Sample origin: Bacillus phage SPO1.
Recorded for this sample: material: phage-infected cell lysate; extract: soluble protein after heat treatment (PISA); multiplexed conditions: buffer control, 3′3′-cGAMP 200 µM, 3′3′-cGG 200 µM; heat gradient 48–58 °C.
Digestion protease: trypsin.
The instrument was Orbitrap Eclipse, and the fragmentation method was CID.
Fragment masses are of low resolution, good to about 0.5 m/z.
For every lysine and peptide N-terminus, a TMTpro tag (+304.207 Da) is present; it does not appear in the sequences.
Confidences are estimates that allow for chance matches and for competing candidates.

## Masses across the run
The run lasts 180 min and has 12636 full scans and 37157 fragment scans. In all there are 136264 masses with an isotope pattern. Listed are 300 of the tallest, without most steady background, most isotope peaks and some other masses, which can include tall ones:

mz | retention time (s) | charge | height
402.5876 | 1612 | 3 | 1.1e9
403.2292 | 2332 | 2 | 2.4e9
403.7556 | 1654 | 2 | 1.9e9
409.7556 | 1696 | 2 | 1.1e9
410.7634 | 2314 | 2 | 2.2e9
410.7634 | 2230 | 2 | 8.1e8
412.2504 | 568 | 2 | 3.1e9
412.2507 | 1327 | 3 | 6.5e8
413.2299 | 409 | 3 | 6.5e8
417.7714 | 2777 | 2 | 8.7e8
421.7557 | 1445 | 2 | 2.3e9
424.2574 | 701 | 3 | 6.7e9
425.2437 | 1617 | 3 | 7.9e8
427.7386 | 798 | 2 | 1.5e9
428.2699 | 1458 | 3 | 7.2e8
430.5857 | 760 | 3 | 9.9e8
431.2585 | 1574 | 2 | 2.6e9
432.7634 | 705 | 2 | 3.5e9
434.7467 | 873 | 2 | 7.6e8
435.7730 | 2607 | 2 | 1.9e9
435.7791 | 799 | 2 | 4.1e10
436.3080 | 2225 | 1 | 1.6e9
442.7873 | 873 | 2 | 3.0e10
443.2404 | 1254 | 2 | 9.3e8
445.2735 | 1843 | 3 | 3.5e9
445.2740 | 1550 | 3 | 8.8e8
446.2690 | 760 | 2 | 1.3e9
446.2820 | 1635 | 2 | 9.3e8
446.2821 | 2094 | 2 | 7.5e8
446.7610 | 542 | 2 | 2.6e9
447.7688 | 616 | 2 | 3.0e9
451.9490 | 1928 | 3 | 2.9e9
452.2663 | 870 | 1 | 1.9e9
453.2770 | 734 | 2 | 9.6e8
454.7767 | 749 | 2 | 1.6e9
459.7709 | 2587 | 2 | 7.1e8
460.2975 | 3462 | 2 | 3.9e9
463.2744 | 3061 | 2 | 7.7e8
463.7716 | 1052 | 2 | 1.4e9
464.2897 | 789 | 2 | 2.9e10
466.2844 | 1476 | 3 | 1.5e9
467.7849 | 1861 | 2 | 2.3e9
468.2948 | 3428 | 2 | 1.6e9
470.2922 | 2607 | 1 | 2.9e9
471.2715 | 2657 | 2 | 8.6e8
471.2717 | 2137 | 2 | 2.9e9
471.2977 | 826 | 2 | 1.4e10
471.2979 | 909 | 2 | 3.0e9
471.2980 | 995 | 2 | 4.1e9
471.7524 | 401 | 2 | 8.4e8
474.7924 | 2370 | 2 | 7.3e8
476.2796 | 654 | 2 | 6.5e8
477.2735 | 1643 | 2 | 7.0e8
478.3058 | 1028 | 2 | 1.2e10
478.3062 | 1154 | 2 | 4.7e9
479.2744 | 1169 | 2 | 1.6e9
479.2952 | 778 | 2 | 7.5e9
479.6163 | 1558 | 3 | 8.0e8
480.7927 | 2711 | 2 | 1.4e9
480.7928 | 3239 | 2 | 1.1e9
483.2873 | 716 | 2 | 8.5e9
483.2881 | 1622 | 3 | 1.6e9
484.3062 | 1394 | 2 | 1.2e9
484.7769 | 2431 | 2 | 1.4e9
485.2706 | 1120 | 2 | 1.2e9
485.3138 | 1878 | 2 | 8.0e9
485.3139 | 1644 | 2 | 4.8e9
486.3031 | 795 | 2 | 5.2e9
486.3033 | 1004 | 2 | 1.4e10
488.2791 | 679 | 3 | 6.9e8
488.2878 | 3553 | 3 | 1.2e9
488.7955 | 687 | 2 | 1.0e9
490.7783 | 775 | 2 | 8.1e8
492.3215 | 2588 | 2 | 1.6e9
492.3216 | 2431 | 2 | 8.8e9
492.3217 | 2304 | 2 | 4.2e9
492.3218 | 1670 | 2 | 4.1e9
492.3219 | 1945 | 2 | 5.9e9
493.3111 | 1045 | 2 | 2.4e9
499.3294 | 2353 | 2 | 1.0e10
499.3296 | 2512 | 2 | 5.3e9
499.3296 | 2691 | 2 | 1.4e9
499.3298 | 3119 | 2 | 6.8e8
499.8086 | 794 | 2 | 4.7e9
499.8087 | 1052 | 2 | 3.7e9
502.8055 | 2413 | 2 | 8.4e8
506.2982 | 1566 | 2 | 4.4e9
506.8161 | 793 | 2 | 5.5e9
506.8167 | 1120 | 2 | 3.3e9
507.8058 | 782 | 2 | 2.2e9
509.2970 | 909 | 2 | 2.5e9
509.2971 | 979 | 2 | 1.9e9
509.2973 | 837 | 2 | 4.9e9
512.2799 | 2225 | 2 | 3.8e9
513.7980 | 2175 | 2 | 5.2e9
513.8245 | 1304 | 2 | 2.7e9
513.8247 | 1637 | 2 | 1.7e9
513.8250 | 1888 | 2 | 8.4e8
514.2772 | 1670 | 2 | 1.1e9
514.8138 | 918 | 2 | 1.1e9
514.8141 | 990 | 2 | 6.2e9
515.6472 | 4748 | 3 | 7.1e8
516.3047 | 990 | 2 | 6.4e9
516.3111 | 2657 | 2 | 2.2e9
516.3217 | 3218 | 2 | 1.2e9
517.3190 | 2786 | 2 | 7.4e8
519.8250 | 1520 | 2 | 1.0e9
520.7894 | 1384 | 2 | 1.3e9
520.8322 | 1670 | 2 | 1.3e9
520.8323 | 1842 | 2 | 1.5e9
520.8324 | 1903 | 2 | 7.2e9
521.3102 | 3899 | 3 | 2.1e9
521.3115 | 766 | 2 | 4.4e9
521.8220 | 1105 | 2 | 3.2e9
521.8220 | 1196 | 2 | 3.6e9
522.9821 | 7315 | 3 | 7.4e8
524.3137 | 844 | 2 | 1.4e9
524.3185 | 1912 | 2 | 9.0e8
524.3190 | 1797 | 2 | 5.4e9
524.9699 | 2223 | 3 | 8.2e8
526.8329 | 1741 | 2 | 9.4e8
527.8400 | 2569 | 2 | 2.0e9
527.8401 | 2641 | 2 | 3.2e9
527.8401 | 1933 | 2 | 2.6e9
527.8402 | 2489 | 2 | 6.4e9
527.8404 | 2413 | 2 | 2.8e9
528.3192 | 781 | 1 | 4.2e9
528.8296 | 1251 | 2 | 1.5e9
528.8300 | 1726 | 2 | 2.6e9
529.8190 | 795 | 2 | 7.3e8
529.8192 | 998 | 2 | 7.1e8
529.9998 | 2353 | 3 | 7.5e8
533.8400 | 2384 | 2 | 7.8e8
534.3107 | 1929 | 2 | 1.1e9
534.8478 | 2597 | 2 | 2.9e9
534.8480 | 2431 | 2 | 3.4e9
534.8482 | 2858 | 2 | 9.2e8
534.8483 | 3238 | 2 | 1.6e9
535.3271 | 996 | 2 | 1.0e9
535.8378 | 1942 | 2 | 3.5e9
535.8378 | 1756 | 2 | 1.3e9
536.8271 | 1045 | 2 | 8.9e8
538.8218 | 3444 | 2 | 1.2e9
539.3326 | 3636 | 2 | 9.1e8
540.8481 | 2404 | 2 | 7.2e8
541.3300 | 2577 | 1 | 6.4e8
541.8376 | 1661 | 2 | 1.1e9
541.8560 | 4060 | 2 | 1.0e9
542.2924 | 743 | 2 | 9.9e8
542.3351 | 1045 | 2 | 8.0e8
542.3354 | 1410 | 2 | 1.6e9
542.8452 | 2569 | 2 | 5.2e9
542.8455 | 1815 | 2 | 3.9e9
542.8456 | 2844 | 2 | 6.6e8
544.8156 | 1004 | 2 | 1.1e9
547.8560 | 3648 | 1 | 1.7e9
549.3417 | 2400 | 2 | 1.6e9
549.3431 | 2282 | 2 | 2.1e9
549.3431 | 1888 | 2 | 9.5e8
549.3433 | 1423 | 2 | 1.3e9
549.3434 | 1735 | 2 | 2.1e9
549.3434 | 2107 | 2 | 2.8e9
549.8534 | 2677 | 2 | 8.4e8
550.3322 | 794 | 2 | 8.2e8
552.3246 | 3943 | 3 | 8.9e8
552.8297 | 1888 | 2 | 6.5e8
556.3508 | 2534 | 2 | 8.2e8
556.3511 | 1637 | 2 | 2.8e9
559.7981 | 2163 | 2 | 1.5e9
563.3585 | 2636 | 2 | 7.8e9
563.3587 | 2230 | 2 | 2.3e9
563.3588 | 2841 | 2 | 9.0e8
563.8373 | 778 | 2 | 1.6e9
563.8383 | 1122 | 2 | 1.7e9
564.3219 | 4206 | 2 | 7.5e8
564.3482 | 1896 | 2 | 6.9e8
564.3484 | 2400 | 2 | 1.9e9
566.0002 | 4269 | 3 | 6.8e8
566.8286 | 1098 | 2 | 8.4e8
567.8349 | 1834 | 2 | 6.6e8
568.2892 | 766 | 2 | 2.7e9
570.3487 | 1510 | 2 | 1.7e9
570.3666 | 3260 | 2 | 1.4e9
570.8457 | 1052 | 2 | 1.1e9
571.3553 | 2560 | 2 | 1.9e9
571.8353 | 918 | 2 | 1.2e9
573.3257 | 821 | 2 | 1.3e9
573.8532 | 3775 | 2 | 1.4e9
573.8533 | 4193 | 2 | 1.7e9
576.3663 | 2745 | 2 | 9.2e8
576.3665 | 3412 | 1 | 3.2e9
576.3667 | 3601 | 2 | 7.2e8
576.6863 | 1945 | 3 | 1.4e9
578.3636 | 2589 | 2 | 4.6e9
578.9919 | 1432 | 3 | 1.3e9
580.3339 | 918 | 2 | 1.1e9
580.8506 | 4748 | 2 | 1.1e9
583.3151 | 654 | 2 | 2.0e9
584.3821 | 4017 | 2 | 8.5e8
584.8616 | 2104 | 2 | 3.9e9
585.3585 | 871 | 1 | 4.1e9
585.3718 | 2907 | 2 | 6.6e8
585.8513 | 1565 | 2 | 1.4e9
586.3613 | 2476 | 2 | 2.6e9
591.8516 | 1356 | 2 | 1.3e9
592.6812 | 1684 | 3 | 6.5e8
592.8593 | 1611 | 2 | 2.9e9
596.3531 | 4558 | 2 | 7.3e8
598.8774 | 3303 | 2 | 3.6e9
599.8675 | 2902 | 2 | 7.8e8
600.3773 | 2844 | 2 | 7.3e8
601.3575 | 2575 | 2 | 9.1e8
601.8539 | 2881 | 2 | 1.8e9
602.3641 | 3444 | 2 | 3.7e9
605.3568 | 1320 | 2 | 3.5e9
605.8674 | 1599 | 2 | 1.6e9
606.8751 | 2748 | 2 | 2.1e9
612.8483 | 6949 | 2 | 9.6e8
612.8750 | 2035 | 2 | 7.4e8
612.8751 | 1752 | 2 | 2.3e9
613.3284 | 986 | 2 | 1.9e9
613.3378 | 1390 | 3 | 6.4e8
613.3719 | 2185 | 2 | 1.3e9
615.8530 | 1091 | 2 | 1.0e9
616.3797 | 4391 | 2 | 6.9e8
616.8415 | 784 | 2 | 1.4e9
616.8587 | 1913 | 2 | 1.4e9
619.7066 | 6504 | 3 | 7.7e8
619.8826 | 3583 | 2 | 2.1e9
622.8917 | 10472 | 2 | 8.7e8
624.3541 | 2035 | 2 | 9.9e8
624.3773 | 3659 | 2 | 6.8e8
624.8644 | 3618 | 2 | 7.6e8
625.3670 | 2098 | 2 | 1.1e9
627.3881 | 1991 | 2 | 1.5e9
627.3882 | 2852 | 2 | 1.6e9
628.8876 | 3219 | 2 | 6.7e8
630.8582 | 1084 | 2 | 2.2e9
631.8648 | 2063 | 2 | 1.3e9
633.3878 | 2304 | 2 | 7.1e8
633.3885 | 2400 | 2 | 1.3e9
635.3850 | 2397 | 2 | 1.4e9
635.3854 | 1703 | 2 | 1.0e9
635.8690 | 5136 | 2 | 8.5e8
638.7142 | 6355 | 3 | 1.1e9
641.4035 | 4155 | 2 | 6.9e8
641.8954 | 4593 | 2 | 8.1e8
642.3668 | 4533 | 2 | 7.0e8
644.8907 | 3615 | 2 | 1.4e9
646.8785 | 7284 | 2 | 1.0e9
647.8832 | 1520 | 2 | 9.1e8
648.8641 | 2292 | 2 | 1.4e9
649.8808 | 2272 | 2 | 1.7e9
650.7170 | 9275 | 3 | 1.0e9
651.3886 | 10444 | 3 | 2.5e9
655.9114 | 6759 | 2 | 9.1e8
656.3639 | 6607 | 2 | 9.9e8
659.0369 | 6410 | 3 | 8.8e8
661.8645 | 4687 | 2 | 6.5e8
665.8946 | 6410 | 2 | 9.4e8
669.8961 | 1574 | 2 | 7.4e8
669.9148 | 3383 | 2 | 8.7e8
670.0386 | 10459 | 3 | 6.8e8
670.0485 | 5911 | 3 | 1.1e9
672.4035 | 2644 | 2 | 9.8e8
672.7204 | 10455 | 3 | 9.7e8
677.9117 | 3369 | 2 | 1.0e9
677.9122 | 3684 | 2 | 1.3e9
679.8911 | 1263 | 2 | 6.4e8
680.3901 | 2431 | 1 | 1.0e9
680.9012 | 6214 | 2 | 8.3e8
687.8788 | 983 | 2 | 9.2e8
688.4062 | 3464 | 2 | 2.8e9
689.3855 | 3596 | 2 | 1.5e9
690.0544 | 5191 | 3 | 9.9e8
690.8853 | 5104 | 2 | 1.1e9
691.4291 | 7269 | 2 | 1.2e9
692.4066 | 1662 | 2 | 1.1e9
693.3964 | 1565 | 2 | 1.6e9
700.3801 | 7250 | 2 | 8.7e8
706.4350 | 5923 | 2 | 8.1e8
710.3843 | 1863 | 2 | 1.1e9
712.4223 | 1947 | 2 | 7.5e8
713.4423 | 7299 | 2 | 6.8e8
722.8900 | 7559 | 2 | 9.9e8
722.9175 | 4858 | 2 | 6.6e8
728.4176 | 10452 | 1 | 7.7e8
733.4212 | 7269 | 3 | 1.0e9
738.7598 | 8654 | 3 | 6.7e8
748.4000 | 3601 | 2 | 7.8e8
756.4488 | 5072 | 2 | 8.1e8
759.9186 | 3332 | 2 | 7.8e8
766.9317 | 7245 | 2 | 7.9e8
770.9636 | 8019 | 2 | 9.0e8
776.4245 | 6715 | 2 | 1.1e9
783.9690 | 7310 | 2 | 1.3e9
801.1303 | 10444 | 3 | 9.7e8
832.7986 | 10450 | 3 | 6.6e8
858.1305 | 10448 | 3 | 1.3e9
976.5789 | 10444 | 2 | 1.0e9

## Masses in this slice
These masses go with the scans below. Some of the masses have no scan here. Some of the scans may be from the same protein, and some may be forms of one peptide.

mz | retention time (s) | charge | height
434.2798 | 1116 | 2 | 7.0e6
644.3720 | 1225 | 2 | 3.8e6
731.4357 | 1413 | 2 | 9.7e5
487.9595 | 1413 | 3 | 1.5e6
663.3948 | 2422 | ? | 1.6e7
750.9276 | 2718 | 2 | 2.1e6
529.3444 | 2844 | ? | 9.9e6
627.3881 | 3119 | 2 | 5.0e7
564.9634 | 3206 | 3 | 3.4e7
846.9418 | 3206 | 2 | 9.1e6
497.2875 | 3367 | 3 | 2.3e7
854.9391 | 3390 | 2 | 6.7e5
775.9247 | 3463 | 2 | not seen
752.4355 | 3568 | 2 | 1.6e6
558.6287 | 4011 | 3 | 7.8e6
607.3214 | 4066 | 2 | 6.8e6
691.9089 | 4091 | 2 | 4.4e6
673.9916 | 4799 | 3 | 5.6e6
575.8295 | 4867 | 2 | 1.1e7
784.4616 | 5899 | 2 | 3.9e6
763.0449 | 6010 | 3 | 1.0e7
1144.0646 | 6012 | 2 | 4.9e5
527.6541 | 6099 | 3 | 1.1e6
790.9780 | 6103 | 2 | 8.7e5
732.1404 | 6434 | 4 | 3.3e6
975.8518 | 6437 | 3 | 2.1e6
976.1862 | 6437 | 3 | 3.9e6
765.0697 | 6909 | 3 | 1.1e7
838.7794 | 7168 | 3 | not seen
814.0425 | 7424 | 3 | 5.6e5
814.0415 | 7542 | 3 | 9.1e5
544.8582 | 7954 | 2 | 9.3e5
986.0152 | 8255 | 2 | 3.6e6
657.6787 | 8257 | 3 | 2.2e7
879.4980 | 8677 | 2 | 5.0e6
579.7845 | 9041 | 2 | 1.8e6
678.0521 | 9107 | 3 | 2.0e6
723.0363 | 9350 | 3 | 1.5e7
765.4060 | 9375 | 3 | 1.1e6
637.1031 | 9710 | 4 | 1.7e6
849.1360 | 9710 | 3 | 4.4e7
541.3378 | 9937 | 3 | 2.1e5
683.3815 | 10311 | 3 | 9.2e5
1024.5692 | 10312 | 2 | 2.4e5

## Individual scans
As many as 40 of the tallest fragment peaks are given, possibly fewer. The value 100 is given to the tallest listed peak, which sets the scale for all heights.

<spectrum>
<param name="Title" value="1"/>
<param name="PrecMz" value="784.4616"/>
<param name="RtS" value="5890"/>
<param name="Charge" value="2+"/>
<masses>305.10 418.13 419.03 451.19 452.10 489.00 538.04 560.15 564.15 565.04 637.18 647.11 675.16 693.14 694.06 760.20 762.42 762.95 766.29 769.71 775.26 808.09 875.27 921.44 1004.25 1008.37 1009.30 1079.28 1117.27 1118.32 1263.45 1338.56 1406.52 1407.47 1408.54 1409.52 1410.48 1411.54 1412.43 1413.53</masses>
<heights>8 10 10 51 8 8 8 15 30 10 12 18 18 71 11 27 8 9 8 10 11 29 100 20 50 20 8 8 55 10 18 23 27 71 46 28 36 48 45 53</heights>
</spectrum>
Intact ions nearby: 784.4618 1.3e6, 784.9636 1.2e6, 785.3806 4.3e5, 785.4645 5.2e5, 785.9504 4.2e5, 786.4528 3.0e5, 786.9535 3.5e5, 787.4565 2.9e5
Fragment annotation:
* 451.19 = y1
* 452.10 = y1 M+1
* 489.00 = b2
* 560.15 = b3
* 564.15 = y2
* 565.04 = y2 M+1
* 647.11 = b4
* 675.16 = y3-H2O
* 693.14 = y3
* 694.06 = y3 M+1
* 760.20 = b5
* 775.26 = prec-H2O++
* 875.27 = b6
* 921.44 = y5
* 1004.25 = b7
* 1008.37 = y6
* 1009.30 = y6 M+1
* 1079.28 = y7
* 1117.27 = b8
* 1118.32 = b8 M+1
Candidates: {"PSASIDEIK": "99%"}

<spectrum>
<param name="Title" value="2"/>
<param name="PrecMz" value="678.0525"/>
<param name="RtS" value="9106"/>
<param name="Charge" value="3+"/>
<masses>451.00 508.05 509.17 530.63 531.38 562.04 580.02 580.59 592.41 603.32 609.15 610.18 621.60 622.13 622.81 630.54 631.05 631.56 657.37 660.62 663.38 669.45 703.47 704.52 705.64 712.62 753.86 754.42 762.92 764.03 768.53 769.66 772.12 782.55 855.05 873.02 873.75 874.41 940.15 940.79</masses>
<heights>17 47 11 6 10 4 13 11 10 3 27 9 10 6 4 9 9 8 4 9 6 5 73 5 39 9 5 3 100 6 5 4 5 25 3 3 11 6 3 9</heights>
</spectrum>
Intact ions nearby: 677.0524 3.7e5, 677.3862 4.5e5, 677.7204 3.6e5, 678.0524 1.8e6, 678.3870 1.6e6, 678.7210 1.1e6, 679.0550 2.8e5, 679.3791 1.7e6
Fragment annotation:
* 451.00 = y1
* 508.05 = y2
* 509.17 = y2 M+1
* 530.63 = b7++
* 580.02 = b8++
* 609.15 = y3
* 610.18 = y3 M+1
* 621.60 = b9-H2O++
* 630.54 = b9++
* 703.47 = b10-H2O++
* 712.62 = b10++
* 762.92 = b11++
* 772.12 = y4
Candidates: {"EELAIEAVTYTGK": "90%"}

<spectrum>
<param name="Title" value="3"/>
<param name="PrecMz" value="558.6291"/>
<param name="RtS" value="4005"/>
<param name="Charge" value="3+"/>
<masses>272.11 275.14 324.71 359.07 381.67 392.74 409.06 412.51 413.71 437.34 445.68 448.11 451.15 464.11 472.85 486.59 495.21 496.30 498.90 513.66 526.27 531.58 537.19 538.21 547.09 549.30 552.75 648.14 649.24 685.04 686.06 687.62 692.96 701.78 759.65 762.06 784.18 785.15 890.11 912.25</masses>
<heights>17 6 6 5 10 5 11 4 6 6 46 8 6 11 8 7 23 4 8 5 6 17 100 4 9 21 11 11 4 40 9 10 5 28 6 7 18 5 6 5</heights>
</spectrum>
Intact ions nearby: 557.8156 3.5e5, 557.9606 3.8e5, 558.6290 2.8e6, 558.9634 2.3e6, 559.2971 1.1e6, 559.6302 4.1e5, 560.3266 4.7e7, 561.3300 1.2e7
Fragment annotation:
* 272.11 = y2
* 381.67 = b4++
* 392.74 = y6++
* 409.06 = y3
* 445.68 = b5++
* 495.21 = b6++
* 513.66 = y8++
* 549.30 = b2
* 552.75 = prec-H2O+++
* 648.14 = b3
* 649.24 = b3 M+1
* 685.04 = y5
* 686.06 = y5 M+1
* 701.78 = b9++
* 762.06 = b4
* 784.18 = y6
* 785.15 = y6 M+1
* 890.11 = b5
* 912.25 = y7
Candidates: {"PM[Oxidation]VNQVEFHPR": "99%"}

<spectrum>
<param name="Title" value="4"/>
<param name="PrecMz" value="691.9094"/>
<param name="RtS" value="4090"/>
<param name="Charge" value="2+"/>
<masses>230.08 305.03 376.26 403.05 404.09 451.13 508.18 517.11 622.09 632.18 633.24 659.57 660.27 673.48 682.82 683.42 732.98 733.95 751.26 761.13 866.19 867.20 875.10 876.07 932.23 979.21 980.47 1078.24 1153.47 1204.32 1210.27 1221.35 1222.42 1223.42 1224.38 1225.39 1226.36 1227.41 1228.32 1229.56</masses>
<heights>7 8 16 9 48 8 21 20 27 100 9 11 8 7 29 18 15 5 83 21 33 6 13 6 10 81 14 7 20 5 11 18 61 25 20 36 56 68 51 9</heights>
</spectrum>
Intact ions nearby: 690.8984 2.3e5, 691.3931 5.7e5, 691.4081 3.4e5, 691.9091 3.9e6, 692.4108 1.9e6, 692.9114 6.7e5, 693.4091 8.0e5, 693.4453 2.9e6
Fragment annotation:
* 376.26 = y4++ or a1
* 404.09 = b1
* 451.13 = y1
* 508.18 = y2
* 517.11 = b2
* 622.09 = y3
* 632.18 = b3
* 633.24 = b3 M+1
* 682.82 = prec-H2O++
* 751.26 = y4
* 761.13 = b4
* 866.19 = y5
* 867.20 = y5 M+1
* 875.10 = b5
* 876.07 = b5 M+1
* 932.23 = b6
* 979.21 = y6
Candidates: {"VLDQ[Deamidated]NGK": "75%", "VLDQN[Deamidated]GK": "20%"}
The doubt is over which residue is modified.

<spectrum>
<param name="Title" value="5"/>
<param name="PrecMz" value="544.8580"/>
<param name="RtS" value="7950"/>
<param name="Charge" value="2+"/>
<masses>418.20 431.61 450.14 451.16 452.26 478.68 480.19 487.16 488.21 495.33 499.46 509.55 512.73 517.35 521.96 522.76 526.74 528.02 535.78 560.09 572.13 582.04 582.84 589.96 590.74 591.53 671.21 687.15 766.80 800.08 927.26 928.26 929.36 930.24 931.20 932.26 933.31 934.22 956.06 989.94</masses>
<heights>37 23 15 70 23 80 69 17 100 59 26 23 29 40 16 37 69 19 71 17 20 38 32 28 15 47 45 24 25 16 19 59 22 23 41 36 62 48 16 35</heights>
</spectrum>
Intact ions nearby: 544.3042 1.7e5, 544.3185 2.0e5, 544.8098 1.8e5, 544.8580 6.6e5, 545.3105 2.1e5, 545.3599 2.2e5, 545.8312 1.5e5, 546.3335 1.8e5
Fragment annotation:
* 418.20 = b1
* 517.35 = b2
* 535.78 = prec-H2O++
* 572.13 = y6
* 671.21 = y7
Candidates: {"IVGLLGGR": "90%"}

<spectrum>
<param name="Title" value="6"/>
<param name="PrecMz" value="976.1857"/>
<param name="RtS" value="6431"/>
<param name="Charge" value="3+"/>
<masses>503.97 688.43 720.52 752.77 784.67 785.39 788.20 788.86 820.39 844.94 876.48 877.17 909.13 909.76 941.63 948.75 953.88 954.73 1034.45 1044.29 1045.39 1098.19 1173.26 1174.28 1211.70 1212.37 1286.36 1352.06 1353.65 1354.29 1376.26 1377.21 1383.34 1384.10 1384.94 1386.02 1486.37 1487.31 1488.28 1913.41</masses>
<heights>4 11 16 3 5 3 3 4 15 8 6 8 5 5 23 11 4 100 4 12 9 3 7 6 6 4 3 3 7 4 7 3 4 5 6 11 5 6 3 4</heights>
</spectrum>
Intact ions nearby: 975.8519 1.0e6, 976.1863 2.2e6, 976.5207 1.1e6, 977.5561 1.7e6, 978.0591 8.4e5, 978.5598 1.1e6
Fragment annotation:
* 503.97 = y4
* 720.52 = b7++
* 784.67 = b8++
* 820.39 = b9++
* 877.17 = b10++
* 941.63 = b11++
* 948.75 = y17-NH3++
* 1044.29 = y9
* 1045.39 = y9 M+1
* 1098.19 = b14++
* 1173.26 = y10
* 1174.28 = y10 M+1
* 1286.36 = y11
* 1376.26 = b19++
* 1486.37 = y13
Candidates: {"M[Oxidation]KEPTLDEALEGQQQVTVER isolated at M+1": "98%"}

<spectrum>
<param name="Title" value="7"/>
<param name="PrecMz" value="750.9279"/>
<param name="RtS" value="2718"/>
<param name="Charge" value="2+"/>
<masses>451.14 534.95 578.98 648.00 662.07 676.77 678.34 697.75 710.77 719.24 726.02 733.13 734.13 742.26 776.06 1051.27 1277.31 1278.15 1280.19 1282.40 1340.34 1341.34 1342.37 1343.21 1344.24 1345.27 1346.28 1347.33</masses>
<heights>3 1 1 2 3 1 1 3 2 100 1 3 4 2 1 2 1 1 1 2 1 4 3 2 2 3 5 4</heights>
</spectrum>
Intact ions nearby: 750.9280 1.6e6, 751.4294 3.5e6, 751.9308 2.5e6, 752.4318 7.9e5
Fragment annotation:
* 451.14 = y1
Candidates: {"GLSDASSGAK": "60%"}

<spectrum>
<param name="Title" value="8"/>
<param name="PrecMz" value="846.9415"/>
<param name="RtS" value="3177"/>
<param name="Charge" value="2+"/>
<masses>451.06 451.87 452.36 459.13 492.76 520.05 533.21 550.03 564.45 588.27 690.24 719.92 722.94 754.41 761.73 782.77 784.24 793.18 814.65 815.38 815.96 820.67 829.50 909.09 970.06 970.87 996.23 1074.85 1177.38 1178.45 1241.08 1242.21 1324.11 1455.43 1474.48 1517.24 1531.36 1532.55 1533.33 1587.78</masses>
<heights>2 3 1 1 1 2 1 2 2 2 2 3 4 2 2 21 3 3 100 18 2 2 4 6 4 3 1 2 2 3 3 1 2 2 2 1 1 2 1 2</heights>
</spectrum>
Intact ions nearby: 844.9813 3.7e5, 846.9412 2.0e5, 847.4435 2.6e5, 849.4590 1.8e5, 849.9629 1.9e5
Fragment annotation:
* 451.06 = y1
* 451.87 = b1
* 722.94 = b4
* 784.24 = y4
* 909.09 = b6
* 970.06 = y6
* 970.87 = y6 M+1
Candidates: {"M[Oxidation]VGDADSM[Oxidation]VK": "90%"}

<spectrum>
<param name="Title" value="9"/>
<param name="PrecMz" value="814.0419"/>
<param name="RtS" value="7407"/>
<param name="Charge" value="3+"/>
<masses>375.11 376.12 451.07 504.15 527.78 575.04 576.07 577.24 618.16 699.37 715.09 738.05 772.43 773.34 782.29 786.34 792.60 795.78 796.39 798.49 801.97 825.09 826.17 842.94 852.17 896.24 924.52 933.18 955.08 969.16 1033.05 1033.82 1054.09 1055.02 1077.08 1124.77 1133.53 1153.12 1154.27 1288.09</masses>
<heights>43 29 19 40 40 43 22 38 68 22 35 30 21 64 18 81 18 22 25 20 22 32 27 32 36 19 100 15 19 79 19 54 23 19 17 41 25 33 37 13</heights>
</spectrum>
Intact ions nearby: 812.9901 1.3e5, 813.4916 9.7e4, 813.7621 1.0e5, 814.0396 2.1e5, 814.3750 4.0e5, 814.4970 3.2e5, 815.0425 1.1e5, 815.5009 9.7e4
Fragment annotation:
* 375.11 = y3
* 504.15 = y4
* 575.04 = y5
* 576.07 = y5 M+1
* 699.37 = b9++
* 738.05 = y6
* 772.43 = b10++
* 825.09 = y7
* 842.94 = b12-H2O++
* 852.17 = b12++
* 896.24 = y8
* 933.18 = b13++
* 955.08 = b5
* 969.16 = b14++
* 1033.82 = b15++
* 1054.09 = b6
* 1055.02 = b6 M+1
* 1077.08 = b16++
* 1133.53 = b17++
* 1153.12 = b7
Candidates: {"DQYDEVVDEM[Oxidation]ASYAESLR": "99%"}

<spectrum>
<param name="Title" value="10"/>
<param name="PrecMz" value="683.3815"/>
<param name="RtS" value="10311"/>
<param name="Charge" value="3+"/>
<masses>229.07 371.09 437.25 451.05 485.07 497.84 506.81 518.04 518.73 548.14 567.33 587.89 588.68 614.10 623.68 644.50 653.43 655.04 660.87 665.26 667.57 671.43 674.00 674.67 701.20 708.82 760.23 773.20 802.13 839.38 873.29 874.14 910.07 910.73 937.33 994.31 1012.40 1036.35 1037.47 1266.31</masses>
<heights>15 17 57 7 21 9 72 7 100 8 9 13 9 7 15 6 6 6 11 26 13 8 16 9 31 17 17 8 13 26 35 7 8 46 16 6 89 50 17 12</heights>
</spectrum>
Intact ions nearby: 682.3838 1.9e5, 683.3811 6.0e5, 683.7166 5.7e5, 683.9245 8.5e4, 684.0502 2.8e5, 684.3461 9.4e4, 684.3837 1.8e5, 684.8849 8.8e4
Fragment annotation:
* 371.09 = y3
* 437.25 = b6++
* 485.07 = y4
* 506.81 = y9++
* 518.73 = b7++
* 567.33 = b8++
* 587.89 = y10++
* 614.10 = y5
* 623.68 = b9++
* 644.50 = y11++
* 665.26 = b10-H2O++
* 674.67 = b10++
* 701.20 = y6
* 708.82 = b11-H2O++
* 760.23 = b5
* 773.20 = b12-H2O++
* 802.13 = y7
* 839.38 = b13++
* 873.29 = b6
* 874.14 = b6 M+1
* 937.33 = b15++
* 994.31 = y9-H2O
* 1012.40 = y9
* 1036.35 = b7
* 1037.47 = b7 M+1
Candidates: {"GGIIDIYPLTSENPVR": "99%"}

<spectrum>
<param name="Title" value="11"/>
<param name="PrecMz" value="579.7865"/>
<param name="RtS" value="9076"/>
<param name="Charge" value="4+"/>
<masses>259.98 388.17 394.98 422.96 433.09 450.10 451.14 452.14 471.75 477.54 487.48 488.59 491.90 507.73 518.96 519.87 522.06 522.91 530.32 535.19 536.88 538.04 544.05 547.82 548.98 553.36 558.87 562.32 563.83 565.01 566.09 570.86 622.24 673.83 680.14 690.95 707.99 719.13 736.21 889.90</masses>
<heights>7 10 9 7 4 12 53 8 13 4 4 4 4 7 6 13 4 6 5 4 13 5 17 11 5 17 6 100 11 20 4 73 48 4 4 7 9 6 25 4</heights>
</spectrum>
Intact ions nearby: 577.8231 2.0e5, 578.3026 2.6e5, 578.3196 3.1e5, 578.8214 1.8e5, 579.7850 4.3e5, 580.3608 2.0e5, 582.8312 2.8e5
Fragment annotation: no ion series assigned
Candidates: unassigned

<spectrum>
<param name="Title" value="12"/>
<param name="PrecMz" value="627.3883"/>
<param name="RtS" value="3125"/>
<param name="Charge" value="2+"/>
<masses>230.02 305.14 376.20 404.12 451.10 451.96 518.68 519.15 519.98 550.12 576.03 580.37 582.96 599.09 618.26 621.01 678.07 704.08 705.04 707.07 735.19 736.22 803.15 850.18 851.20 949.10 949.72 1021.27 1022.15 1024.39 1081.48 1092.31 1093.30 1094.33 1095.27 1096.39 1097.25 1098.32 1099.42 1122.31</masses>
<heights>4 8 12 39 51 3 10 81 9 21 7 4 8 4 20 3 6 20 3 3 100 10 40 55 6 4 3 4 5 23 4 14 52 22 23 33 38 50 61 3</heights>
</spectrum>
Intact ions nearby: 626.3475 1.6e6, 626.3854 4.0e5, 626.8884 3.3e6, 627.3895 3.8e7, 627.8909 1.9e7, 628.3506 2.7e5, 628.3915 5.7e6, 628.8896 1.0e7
Fragment annotation:
* 376.20 = a1
* 404.12 = b1
* 451.10 = y1
* 451.96 = y1 M+1
* 519.15 = b2
* 519.98 = b2 M+1
* 550.12 = y2
* 576.03 = b3
* 618.26 = prec-H2O++
* 621.01 = y3
* 678.07 = y4
* 704.08 = b5
* 705.04 = b5 M+1
* 735.19 = y5
* 736.22 = y5 M+1
* 803.15 = b6
* 850.18 = y6
* 851.20 = y6 M+1
Candidates: {"VDGGAVK": "99%"}

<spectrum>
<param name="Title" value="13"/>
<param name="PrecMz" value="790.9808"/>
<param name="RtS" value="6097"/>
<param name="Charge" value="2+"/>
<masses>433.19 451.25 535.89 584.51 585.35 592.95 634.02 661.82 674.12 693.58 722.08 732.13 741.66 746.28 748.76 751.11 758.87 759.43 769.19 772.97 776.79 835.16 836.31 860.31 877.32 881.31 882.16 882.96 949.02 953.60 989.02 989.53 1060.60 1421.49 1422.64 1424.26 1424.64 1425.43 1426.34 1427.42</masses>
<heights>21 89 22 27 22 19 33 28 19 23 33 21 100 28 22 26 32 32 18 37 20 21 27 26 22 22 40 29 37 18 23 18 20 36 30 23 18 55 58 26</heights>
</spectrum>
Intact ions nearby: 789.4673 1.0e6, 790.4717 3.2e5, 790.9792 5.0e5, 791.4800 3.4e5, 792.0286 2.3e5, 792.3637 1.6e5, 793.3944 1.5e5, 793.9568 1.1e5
Fragment annotation:
* 433.19 = b1
* 451.25 = y1
* 722.08 = y4
* 746.28 = b4
* 1060.60 = y7-NH3
Candidates: {"QAEILEAAK": "95%"}

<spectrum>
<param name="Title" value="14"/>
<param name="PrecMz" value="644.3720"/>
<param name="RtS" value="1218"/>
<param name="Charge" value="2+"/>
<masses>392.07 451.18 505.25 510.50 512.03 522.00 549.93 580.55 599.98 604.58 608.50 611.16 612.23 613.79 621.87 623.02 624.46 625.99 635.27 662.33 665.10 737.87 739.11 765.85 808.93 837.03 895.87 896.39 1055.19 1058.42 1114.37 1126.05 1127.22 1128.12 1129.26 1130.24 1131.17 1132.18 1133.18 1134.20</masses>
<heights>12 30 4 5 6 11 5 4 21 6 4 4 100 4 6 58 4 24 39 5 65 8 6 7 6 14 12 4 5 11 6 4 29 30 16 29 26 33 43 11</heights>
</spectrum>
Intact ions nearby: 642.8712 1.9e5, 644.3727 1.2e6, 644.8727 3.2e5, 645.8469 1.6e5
Fragment annotation:
* 392.07 = b1
* 451.18 = y1 or a2
* 522.00 = y2 or a3
* 549.93 = b3
* 623.02 = y3
* 635.27 = prec-H2O++
* 665.10 = b4
* 837.03 = b6
* 896.39 = y6
Candidates: {"SSADTAK": "95%"}

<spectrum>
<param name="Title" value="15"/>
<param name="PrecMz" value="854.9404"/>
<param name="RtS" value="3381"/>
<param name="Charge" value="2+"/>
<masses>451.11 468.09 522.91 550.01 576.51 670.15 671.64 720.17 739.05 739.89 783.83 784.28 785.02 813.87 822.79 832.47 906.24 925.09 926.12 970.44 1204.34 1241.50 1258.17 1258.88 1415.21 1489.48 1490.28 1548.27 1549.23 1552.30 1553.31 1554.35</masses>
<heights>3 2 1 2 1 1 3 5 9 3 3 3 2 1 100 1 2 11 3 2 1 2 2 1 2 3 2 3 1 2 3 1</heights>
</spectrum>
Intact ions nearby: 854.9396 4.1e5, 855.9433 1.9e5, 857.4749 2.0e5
Fragment annotation:
* 451.11 = y1
* 468.09 = b1
* 739.05 = b4
* 739.89 = b4 M+1
* 784.28 = y4
* 925.09 = b6
* 926.12 = b6 M+1
* 970.44 = y6
Candidates: {"M[Dioxidation]VGDADSM[Oxidation]VK": "40%"}

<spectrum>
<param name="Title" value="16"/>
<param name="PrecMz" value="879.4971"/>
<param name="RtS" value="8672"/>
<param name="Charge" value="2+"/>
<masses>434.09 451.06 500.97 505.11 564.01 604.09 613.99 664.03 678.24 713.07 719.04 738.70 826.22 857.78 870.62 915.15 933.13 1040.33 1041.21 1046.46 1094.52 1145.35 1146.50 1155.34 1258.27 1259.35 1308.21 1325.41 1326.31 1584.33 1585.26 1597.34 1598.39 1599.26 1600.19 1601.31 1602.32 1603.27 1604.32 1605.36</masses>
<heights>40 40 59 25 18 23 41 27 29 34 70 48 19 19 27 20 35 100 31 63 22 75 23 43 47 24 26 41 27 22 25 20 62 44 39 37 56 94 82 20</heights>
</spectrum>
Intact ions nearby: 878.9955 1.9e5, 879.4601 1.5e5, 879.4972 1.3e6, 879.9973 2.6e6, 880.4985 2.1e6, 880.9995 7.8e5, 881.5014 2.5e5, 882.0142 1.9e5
Fragment annotation:
* 451.06 = y1
* 664.03 = b3
* 870.62 = prec-H2O++
* 1094.52 = y7
Candidates: {"DEDGNVFLLK": "50%"}

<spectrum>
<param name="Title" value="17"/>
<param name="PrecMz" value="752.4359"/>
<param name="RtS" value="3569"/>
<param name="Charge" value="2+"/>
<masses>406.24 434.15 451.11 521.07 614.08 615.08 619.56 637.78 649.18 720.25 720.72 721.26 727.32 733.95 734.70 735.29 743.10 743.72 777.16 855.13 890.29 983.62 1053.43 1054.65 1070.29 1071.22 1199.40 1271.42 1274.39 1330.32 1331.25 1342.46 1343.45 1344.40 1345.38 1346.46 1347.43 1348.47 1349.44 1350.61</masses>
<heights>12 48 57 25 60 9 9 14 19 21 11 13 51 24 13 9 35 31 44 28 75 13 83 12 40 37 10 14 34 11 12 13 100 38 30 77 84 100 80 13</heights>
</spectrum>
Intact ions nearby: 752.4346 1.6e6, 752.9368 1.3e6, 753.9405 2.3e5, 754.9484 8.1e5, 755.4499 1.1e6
Fragment annotation:
* 406.24 = a1
* 434.15 = b1
* 451.11 = y1
* 521.07 = b2
* 614.08 = y2
* 615.08 = y2 M+1
* 649.18 = b3
* 727.32 = y3
* 743.10 = prec-H2O++
* 777.16 = b4
* 855.13 = y4
* 890.29 = b5
* 983.62 = y5
* 1053.43 = b6
* 1070.29 = y6
Candidates: {"ESQQLYK": "99%"}

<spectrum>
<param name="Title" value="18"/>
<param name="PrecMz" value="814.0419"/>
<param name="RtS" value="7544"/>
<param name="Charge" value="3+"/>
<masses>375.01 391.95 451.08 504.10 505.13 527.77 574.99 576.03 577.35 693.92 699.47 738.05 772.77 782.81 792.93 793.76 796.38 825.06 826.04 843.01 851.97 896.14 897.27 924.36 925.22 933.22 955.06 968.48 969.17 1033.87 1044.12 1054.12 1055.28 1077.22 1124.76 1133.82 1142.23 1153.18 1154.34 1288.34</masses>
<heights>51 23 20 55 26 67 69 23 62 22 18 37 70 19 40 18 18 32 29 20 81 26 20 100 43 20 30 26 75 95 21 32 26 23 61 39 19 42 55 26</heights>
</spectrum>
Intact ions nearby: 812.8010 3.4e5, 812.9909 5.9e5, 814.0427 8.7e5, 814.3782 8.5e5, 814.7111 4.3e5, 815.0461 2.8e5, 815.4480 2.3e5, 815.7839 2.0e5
Same precursor as scan 9, but 2 min later. Shared peaks include that scan's b16++, b17++, y3, y4, y5, y6, y7 and y8.
Fragment annotation:
* 375.01 = y3
* 391.95 = a1
* 504.10 = y4
* 574.99 = y5
* 576.03 = y5 M+1
* 693.92 = y12++ or b3-NH3
* 699.47 = b9++
* 738.05 = y6
* 772.77 = b10++
* 825.06 = y7
* 851.97 = b12++
* 896.14 = y8
* 924.36 = b13-H2O++
* 933.22 = b13++
* 955.06 = b5
* 969.17 = b14++
* 1033.87 = b15++
* 1054.12 = b6
* 1055.28 = b6 M+1
* 1077.22 = b16++
* 1133.82 = b17++
* 1153.18 = b7
Candidates: {"DQYDEVVDEM[Oxidation]ASYAESLR": "99%"}

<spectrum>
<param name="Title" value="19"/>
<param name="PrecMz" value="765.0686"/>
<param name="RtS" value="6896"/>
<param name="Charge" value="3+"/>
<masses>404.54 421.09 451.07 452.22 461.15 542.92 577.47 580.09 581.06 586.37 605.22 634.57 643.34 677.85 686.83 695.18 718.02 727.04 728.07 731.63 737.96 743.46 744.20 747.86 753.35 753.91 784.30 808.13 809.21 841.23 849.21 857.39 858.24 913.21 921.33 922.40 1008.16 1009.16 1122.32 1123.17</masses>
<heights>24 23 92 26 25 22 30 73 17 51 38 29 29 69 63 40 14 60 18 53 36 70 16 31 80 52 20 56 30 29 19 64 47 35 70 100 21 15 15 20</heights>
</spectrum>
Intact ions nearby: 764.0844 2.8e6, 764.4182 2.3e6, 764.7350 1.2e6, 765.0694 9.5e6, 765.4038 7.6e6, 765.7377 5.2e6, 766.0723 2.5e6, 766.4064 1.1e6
Fragment annotation:
* 404.54 = b4++
* 421.09 = y4++
* 451.07 = y1
* 452.22 = y1 M+1
* 461.15 = b5++
* 580.09 = y2
* 581.06 = y2 M+1
* 586.37 = y7++
* 605.22 = b8++
* 634.57 = y8-NH3++ or y8-H2O++
* 643.34 = y8++
* 686.83 = y9++
* 695.18 = b3
* 727.04 = y3 or b10++
* 743.46 = y10++
* 784.30 = b11++
* 808.13 = b4
* 809.21 = b4 M+1
* 841.23 = y4
* 857.39 = b12++
* 913.21 = y13++
* 921.33 = b5
* 1122.32 = b7
Candidates: {"YNIILSNSDQNM[Oxidation]EK": "99%"}

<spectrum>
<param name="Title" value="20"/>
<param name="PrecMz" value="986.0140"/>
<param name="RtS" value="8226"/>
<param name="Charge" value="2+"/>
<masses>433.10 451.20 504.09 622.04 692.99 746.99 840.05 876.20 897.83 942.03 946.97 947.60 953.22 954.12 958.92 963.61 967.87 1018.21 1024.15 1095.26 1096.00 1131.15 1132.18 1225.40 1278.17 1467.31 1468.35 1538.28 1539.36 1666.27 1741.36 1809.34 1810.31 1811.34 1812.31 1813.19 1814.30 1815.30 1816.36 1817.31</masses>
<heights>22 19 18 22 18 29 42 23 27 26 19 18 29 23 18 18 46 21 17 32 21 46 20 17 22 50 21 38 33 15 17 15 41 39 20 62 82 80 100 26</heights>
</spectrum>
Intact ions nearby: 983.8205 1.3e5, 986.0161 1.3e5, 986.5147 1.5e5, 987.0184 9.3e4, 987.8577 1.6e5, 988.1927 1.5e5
Fragment annotation:
* 433.10 = b2
* 451.20 = y3
* 504.09 = b3
* 622.04 = y5
* 692.99 = y6
* 746.99 = b6
* 840.05 = y7
* 876.20 = b7
* 953.22 = y8
* 1018.21 = b9
* 1024.15 = y9
* 1095.26 = y10
* 1131.15 = b10
* 1132.18 = b10 M+1
* 1278.17 = b11
* 1467.31 = y14
* 1468.35 = y14 M+1
* 1538.28 = y15
* 1539.36 = y15 M+1
Candidates: {"GAAGGEEAALFAGNLYR": "99%"}

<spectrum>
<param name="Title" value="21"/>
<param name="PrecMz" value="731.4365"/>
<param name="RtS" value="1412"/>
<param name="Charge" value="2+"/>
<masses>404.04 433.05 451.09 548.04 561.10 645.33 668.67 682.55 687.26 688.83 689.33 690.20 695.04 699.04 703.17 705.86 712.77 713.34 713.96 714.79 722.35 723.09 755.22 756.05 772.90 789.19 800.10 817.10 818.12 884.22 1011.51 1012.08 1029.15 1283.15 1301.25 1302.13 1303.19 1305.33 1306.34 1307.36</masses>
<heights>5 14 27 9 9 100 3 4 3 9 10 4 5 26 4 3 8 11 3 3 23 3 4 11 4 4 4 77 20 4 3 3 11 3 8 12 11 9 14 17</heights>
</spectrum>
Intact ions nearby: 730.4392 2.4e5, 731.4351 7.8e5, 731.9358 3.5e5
Fragment annotation:
* 433.05 = b1
* 451.09 = y1
* 548.04 = y2
* 561.10 = b2
* 645.33 = y3
* 689.33 = b3
* 690.20 = b3 M+1
* 722.35 = prec-H2O++
* 755.22 = y4-H2O
* 789.19 = a4
* 800.10 = b4-NH3
* 817.10 = b4
* 818.12 = b4 M+1
* 884.22 = y5-NH3
* 1029.15 = y6
Candidates: {"QQQQPPK": "99%"}

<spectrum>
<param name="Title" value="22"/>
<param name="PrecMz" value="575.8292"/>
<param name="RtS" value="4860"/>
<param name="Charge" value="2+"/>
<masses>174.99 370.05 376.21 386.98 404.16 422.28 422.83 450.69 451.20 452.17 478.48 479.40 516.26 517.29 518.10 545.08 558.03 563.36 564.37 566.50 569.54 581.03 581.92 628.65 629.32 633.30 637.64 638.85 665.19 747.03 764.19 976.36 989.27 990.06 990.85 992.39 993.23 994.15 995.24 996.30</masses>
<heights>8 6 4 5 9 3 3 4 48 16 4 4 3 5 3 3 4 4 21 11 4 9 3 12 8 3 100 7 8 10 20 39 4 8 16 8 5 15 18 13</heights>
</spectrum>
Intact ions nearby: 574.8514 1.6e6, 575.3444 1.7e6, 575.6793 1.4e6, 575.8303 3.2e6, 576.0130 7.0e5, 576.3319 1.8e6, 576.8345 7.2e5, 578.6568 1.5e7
Fragment annotation:
* 174.99 = y1
* 370.05 = y3-NH3
* 376.21 = a1
* 386.98 = y3
* 404.16 = b1
* 518.10 = b2
* 566.50 = prec-H2O++
* 633.30 = y5
* 665.19 = b3
* 764.19 = b4
* 976.36 = b6
Candidates: {"VNFVPDR": "85%"}

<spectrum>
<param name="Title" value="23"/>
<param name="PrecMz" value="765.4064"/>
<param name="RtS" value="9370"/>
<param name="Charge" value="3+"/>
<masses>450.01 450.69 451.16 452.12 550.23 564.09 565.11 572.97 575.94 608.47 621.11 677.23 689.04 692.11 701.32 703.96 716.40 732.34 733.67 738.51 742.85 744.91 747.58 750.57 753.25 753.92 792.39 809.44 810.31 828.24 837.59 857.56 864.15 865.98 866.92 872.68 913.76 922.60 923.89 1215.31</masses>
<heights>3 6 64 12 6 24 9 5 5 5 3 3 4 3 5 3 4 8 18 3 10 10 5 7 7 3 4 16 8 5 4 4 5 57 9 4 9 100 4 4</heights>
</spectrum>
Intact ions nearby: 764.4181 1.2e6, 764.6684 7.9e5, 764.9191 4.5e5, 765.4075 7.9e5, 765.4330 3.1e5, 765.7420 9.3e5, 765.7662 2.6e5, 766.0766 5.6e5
Fragment annotation:
* 451.16 = y1
* 452.12 = y1 M+1
* 564.09 = y2
* 565.11 = y2 M+1
* 575.94 = b3
* 677.23 = y3
* 689.04 = b4
* 692.11 = b10-H2O++
* 742.85 = b11-H2O++
* 792.39 = y4
* 809.44 = b12++
* 865.98 = b13++
* 913.76 = b14-H2O++ or b14-NH3++
* 922.60 = b14++
Candidates: {"DGVIADYDM[Oxidation]TTDLLK": "90%"}

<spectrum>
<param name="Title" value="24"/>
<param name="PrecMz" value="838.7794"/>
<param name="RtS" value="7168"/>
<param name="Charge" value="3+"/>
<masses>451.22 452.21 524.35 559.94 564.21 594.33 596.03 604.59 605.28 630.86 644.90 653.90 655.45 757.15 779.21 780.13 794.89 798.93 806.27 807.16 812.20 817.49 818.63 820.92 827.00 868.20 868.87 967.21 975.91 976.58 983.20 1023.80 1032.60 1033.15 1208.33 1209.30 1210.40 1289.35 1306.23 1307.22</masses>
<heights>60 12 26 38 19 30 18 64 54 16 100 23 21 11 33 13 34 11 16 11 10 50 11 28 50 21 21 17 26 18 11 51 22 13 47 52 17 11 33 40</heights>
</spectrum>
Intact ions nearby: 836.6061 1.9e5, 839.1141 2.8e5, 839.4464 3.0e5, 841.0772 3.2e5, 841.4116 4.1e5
Fragment annotation: no ion series assigned
Candidates: unassigned

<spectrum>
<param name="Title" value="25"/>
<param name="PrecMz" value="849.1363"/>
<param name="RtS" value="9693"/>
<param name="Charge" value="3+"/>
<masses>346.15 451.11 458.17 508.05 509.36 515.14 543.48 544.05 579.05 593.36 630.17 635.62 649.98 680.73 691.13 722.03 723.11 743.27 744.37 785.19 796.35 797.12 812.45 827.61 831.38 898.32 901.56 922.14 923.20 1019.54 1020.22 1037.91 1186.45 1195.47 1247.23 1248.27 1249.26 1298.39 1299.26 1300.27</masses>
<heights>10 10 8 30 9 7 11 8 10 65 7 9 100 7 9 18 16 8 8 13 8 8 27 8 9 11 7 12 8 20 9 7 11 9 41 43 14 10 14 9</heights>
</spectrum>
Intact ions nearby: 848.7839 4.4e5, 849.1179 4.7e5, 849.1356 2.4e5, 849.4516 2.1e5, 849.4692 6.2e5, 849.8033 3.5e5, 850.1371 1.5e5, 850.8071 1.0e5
Fragment annotation:
* 346.15 = b3++
* 458.17 = y4
* 515.14 = b6++
* 543.48 = b7++
* 593.36 = b8++
* 649.98 = b9++
* 680.73 = y12++
* 691.13 = b3
* 722.03 = y6
* 812.45 = b12++
* 898.32 = b5-H2O
* 922.14 = y8
* 923.20 = y8 M+1
* 1020.22 = y9-NH3
* 1186.45 = b19++
* 1247.23 = y11
* 1298.39 = b9
Candidates: {"RDDQPIGVIPIDSIYTPVSR": "99%"}

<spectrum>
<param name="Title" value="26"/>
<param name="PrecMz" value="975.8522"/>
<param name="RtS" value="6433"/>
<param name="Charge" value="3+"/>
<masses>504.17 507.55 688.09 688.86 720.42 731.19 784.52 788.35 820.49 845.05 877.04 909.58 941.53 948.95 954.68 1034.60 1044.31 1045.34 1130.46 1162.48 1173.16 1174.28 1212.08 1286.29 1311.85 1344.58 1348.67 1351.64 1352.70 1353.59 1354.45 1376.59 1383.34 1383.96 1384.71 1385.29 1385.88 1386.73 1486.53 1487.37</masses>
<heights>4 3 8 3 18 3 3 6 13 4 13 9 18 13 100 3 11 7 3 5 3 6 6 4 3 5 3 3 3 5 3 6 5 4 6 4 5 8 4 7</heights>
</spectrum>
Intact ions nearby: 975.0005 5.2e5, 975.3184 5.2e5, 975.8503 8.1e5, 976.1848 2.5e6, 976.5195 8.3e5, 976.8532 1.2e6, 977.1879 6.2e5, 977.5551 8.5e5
Fragment annotation:
* 504.17 = y4
* 720.42 = b7++
* 731.19 = y6
* 820.49 = b9++
* 877.04 = b10++
* 941.53 = b11++
* 1044.31 = y9
* 1045.34 = y9 M+1
* 1311.85 = b18++
* 1486.53 = y13
Candidates: {"M[Oxidation]KEPTLDEALEGQQQVTVER": "99%"}

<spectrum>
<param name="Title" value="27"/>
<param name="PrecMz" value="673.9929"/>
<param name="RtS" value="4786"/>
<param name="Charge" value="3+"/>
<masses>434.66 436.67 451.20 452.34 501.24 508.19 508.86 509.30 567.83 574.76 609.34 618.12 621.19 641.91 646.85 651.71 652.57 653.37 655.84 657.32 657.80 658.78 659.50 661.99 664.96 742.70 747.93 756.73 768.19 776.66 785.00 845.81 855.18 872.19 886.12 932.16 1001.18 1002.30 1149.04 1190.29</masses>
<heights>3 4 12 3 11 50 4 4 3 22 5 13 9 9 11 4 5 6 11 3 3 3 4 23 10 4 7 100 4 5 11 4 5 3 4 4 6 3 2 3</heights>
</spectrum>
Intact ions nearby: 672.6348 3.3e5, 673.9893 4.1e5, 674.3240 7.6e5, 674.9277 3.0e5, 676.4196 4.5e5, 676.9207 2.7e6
Fragment annotation:
* 436.67 = y5++
* 451.20 = y1
* 452.34 = y1 M+1
* 501.24 = b6++ or y6-H2O++
* 508.19 = y2
* 567.83 = y7++
* 574.76 = b7++
* 618.12 = b8++
* 756.73 = b10++
* 768.19 = y4-NH3
* 855.18 = y5-NH3
* 872.19 = y5
* 886.12 = b5
* 1001.18 = b6
* 1002.30 = b6 M+1
Candidates: {"M[Oxidation]DM[Oxidation]TADFSNYGK": "99%"}

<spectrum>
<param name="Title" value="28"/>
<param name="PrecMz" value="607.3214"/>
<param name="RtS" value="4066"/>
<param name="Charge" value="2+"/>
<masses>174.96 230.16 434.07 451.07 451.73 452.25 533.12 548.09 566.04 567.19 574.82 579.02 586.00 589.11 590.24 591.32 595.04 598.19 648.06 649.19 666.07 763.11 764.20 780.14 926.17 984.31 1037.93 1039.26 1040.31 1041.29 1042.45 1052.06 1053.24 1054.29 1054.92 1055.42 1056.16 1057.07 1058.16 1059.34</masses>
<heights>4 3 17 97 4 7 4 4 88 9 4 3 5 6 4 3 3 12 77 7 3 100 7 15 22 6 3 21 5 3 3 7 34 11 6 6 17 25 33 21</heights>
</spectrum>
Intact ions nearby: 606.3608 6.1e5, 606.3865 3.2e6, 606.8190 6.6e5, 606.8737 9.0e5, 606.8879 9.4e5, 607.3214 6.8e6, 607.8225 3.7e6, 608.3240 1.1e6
Fragment annotation:
* 174.96 = y1
* 434.07 = b1
* 451.07 = y3
* 533.12 = b2
* 548.09 = y4-H2O
* 566.04 = y4
* 567.19 = y4 M+1
* 598.19 = prec-H2O++
* 648.06 = b3
* 649.19 = b3 M+1
* 763.11 = b4
* 764.20 = b4 M+1
* 780.14 = y6
* 926.17 = b5
* 1039.26 = b6
* 1040.31 = b6 M+1
Candidates: {"EVDDYIR": "99%"}

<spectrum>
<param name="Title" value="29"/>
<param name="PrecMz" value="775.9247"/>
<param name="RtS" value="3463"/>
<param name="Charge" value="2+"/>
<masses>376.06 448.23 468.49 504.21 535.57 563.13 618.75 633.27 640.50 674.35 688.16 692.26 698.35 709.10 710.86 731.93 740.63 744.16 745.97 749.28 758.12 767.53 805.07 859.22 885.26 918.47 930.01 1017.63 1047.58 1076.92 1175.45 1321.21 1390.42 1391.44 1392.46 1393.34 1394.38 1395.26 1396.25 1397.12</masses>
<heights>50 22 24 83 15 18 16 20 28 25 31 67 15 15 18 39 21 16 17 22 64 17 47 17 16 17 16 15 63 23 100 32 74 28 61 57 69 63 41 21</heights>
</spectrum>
Fragment annotation:
* 376.06 = b1
* 504.21 = y4
* 633.27 = y5
* 674.35 = b5-H2O
* 692.26 = b5
* 859.22 = y7
* 918.47 = b7
* 1017.63 = y9
* 1047.58 = b8
* 1175.45 = y11
Candidates: {"AASSAILENSQR": "99%"}

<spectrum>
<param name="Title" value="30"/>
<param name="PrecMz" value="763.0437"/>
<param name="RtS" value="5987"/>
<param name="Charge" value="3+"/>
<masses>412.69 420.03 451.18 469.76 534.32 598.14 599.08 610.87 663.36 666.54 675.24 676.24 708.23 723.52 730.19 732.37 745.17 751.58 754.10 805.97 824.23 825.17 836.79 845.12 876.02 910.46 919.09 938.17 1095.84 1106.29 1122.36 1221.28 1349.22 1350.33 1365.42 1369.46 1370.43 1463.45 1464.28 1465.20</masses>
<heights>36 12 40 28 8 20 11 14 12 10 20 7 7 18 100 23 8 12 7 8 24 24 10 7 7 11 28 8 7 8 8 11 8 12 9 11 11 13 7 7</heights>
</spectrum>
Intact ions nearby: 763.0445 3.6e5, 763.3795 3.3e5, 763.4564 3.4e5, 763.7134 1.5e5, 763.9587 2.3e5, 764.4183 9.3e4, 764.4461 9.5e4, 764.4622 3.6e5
Fragment annotation:
* 412.69 = y4++
* 451.18 = y1
* 469.76 = y5++
* 534.32 = y6++
* 598.14 = y2
* 610.87 = b9++
* 675.24 = b10++
* 732.37 = b11++
* 824.23 = y4
* 845.12 = b13++
* 876.02 = b6
* 919.09 = b14++
* 938.17 = y5
* 1349.22 = b10
* 1463.45 = b11
* 1464.28 = b11 M+1
Candidates: {"NGGNNDTGWENPEFK": "90%"}

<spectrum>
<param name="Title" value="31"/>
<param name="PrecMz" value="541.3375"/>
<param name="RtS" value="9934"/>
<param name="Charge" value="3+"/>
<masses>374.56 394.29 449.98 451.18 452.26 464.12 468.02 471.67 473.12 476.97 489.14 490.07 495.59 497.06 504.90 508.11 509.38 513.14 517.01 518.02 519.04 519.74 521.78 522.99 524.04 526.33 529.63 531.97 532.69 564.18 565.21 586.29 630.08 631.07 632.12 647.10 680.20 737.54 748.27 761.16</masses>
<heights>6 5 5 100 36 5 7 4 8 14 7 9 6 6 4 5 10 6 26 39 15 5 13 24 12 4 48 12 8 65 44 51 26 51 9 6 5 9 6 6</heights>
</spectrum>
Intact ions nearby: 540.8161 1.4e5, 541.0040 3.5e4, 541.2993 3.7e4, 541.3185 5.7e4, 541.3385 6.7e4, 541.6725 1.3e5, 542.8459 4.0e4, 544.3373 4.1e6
Fragment annotation:
* 451.18 = y1
* 452.26 = y1 M+1
* 473.12 = b6++
* 489.14 = a2
* 517.01 = b2
* 529.63 = b7++
* 564.18 = y2
* 586.29 = b8++
* 630.08 = b3
Candidates: {"DPIVTDILK": "95%"}

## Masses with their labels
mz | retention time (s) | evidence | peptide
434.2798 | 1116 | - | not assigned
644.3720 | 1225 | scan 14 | SSADTAK
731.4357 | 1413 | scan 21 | QQQQPPK
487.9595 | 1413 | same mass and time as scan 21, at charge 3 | QQQQPPK
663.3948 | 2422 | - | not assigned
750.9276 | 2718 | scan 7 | GLSDASSGAK (uncertain)
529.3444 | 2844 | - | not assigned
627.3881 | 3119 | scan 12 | VDGGAVK
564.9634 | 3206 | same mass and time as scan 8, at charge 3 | M[Oxidation]VGDADSM[Oxidation]VK
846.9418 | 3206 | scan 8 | M[Oxidation]VGDADSM[Oxidation]VK
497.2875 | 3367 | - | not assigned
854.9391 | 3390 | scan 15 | M[Dioxidation]VGDADSM[Oxidation]VK (only a guess)
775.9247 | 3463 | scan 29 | AASSAILENSQR
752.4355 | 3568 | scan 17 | ESQQLYK
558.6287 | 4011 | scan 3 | PM[Oxidation]VNQVEFHPR
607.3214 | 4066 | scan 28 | EVDDYIR
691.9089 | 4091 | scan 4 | VLDQ[Deamidated]NGK (site uncertain)
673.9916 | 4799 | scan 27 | M[Oxidation]DM[Oxidation]TADFSNYGK
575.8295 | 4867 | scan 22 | VNFVPDR
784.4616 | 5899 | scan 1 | PSASIDEIK
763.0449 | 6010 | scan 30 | NGGNNDTGWENPEFK
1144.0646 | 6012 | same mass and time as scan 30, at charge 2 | NGGNNDTGWENPEFK
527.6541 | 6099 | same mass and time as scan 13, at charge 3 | QAEILEAAK
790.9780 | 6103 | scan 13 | QAEILEAAK
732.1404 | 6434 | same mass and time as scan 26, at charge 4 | M[Oxidation]KEPTLDEALEGQQQVTVER
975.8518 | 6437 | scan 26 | M[Oxidation]KEPTLDEALEGQQQVTVER
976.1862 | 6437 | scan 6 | M[Oxidation]KEPTLDEALEGQQQVTVER isolated at M+1
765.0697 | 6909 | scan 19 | YNIILSNSDQNM[Oxidation]EK
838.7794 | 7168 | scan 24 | not assigned
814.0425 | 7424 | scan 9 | DQYDEVVDEM[Oxidation]ASYAESLR
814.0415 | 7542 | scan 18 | DQYDEVVDEM[Oxidation]ASYAESLR
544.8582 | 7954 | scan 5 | IVGLLGGR
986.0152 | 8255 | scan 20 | GAAGGEEAALFAGNLYR
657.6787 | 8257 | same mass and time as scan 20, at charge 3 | GAAGGEEAALFAGNLYR
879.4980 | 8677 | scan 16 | DEDGNVFLLK (uncertain)
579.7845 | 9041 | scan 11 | not assigned
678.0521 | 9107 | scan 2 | EELAIEAVTYTGK
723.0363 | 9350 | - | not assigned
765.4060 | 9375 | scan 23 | DGVIADYDM[Oxidation]TTDLLK
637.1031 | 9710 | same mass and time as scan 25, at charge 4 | RDDQPIGVIPIDSIYTPVSR
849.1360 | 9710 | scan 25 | RDDQPIGVIPIDSIYTPVSR
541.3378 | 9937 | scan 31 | DPIVTDILK
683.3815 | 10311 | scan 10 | GGIIDIYPLTSENPVR
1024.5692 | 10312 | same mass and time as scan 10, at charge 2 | GGIIDIYPLTSENPVR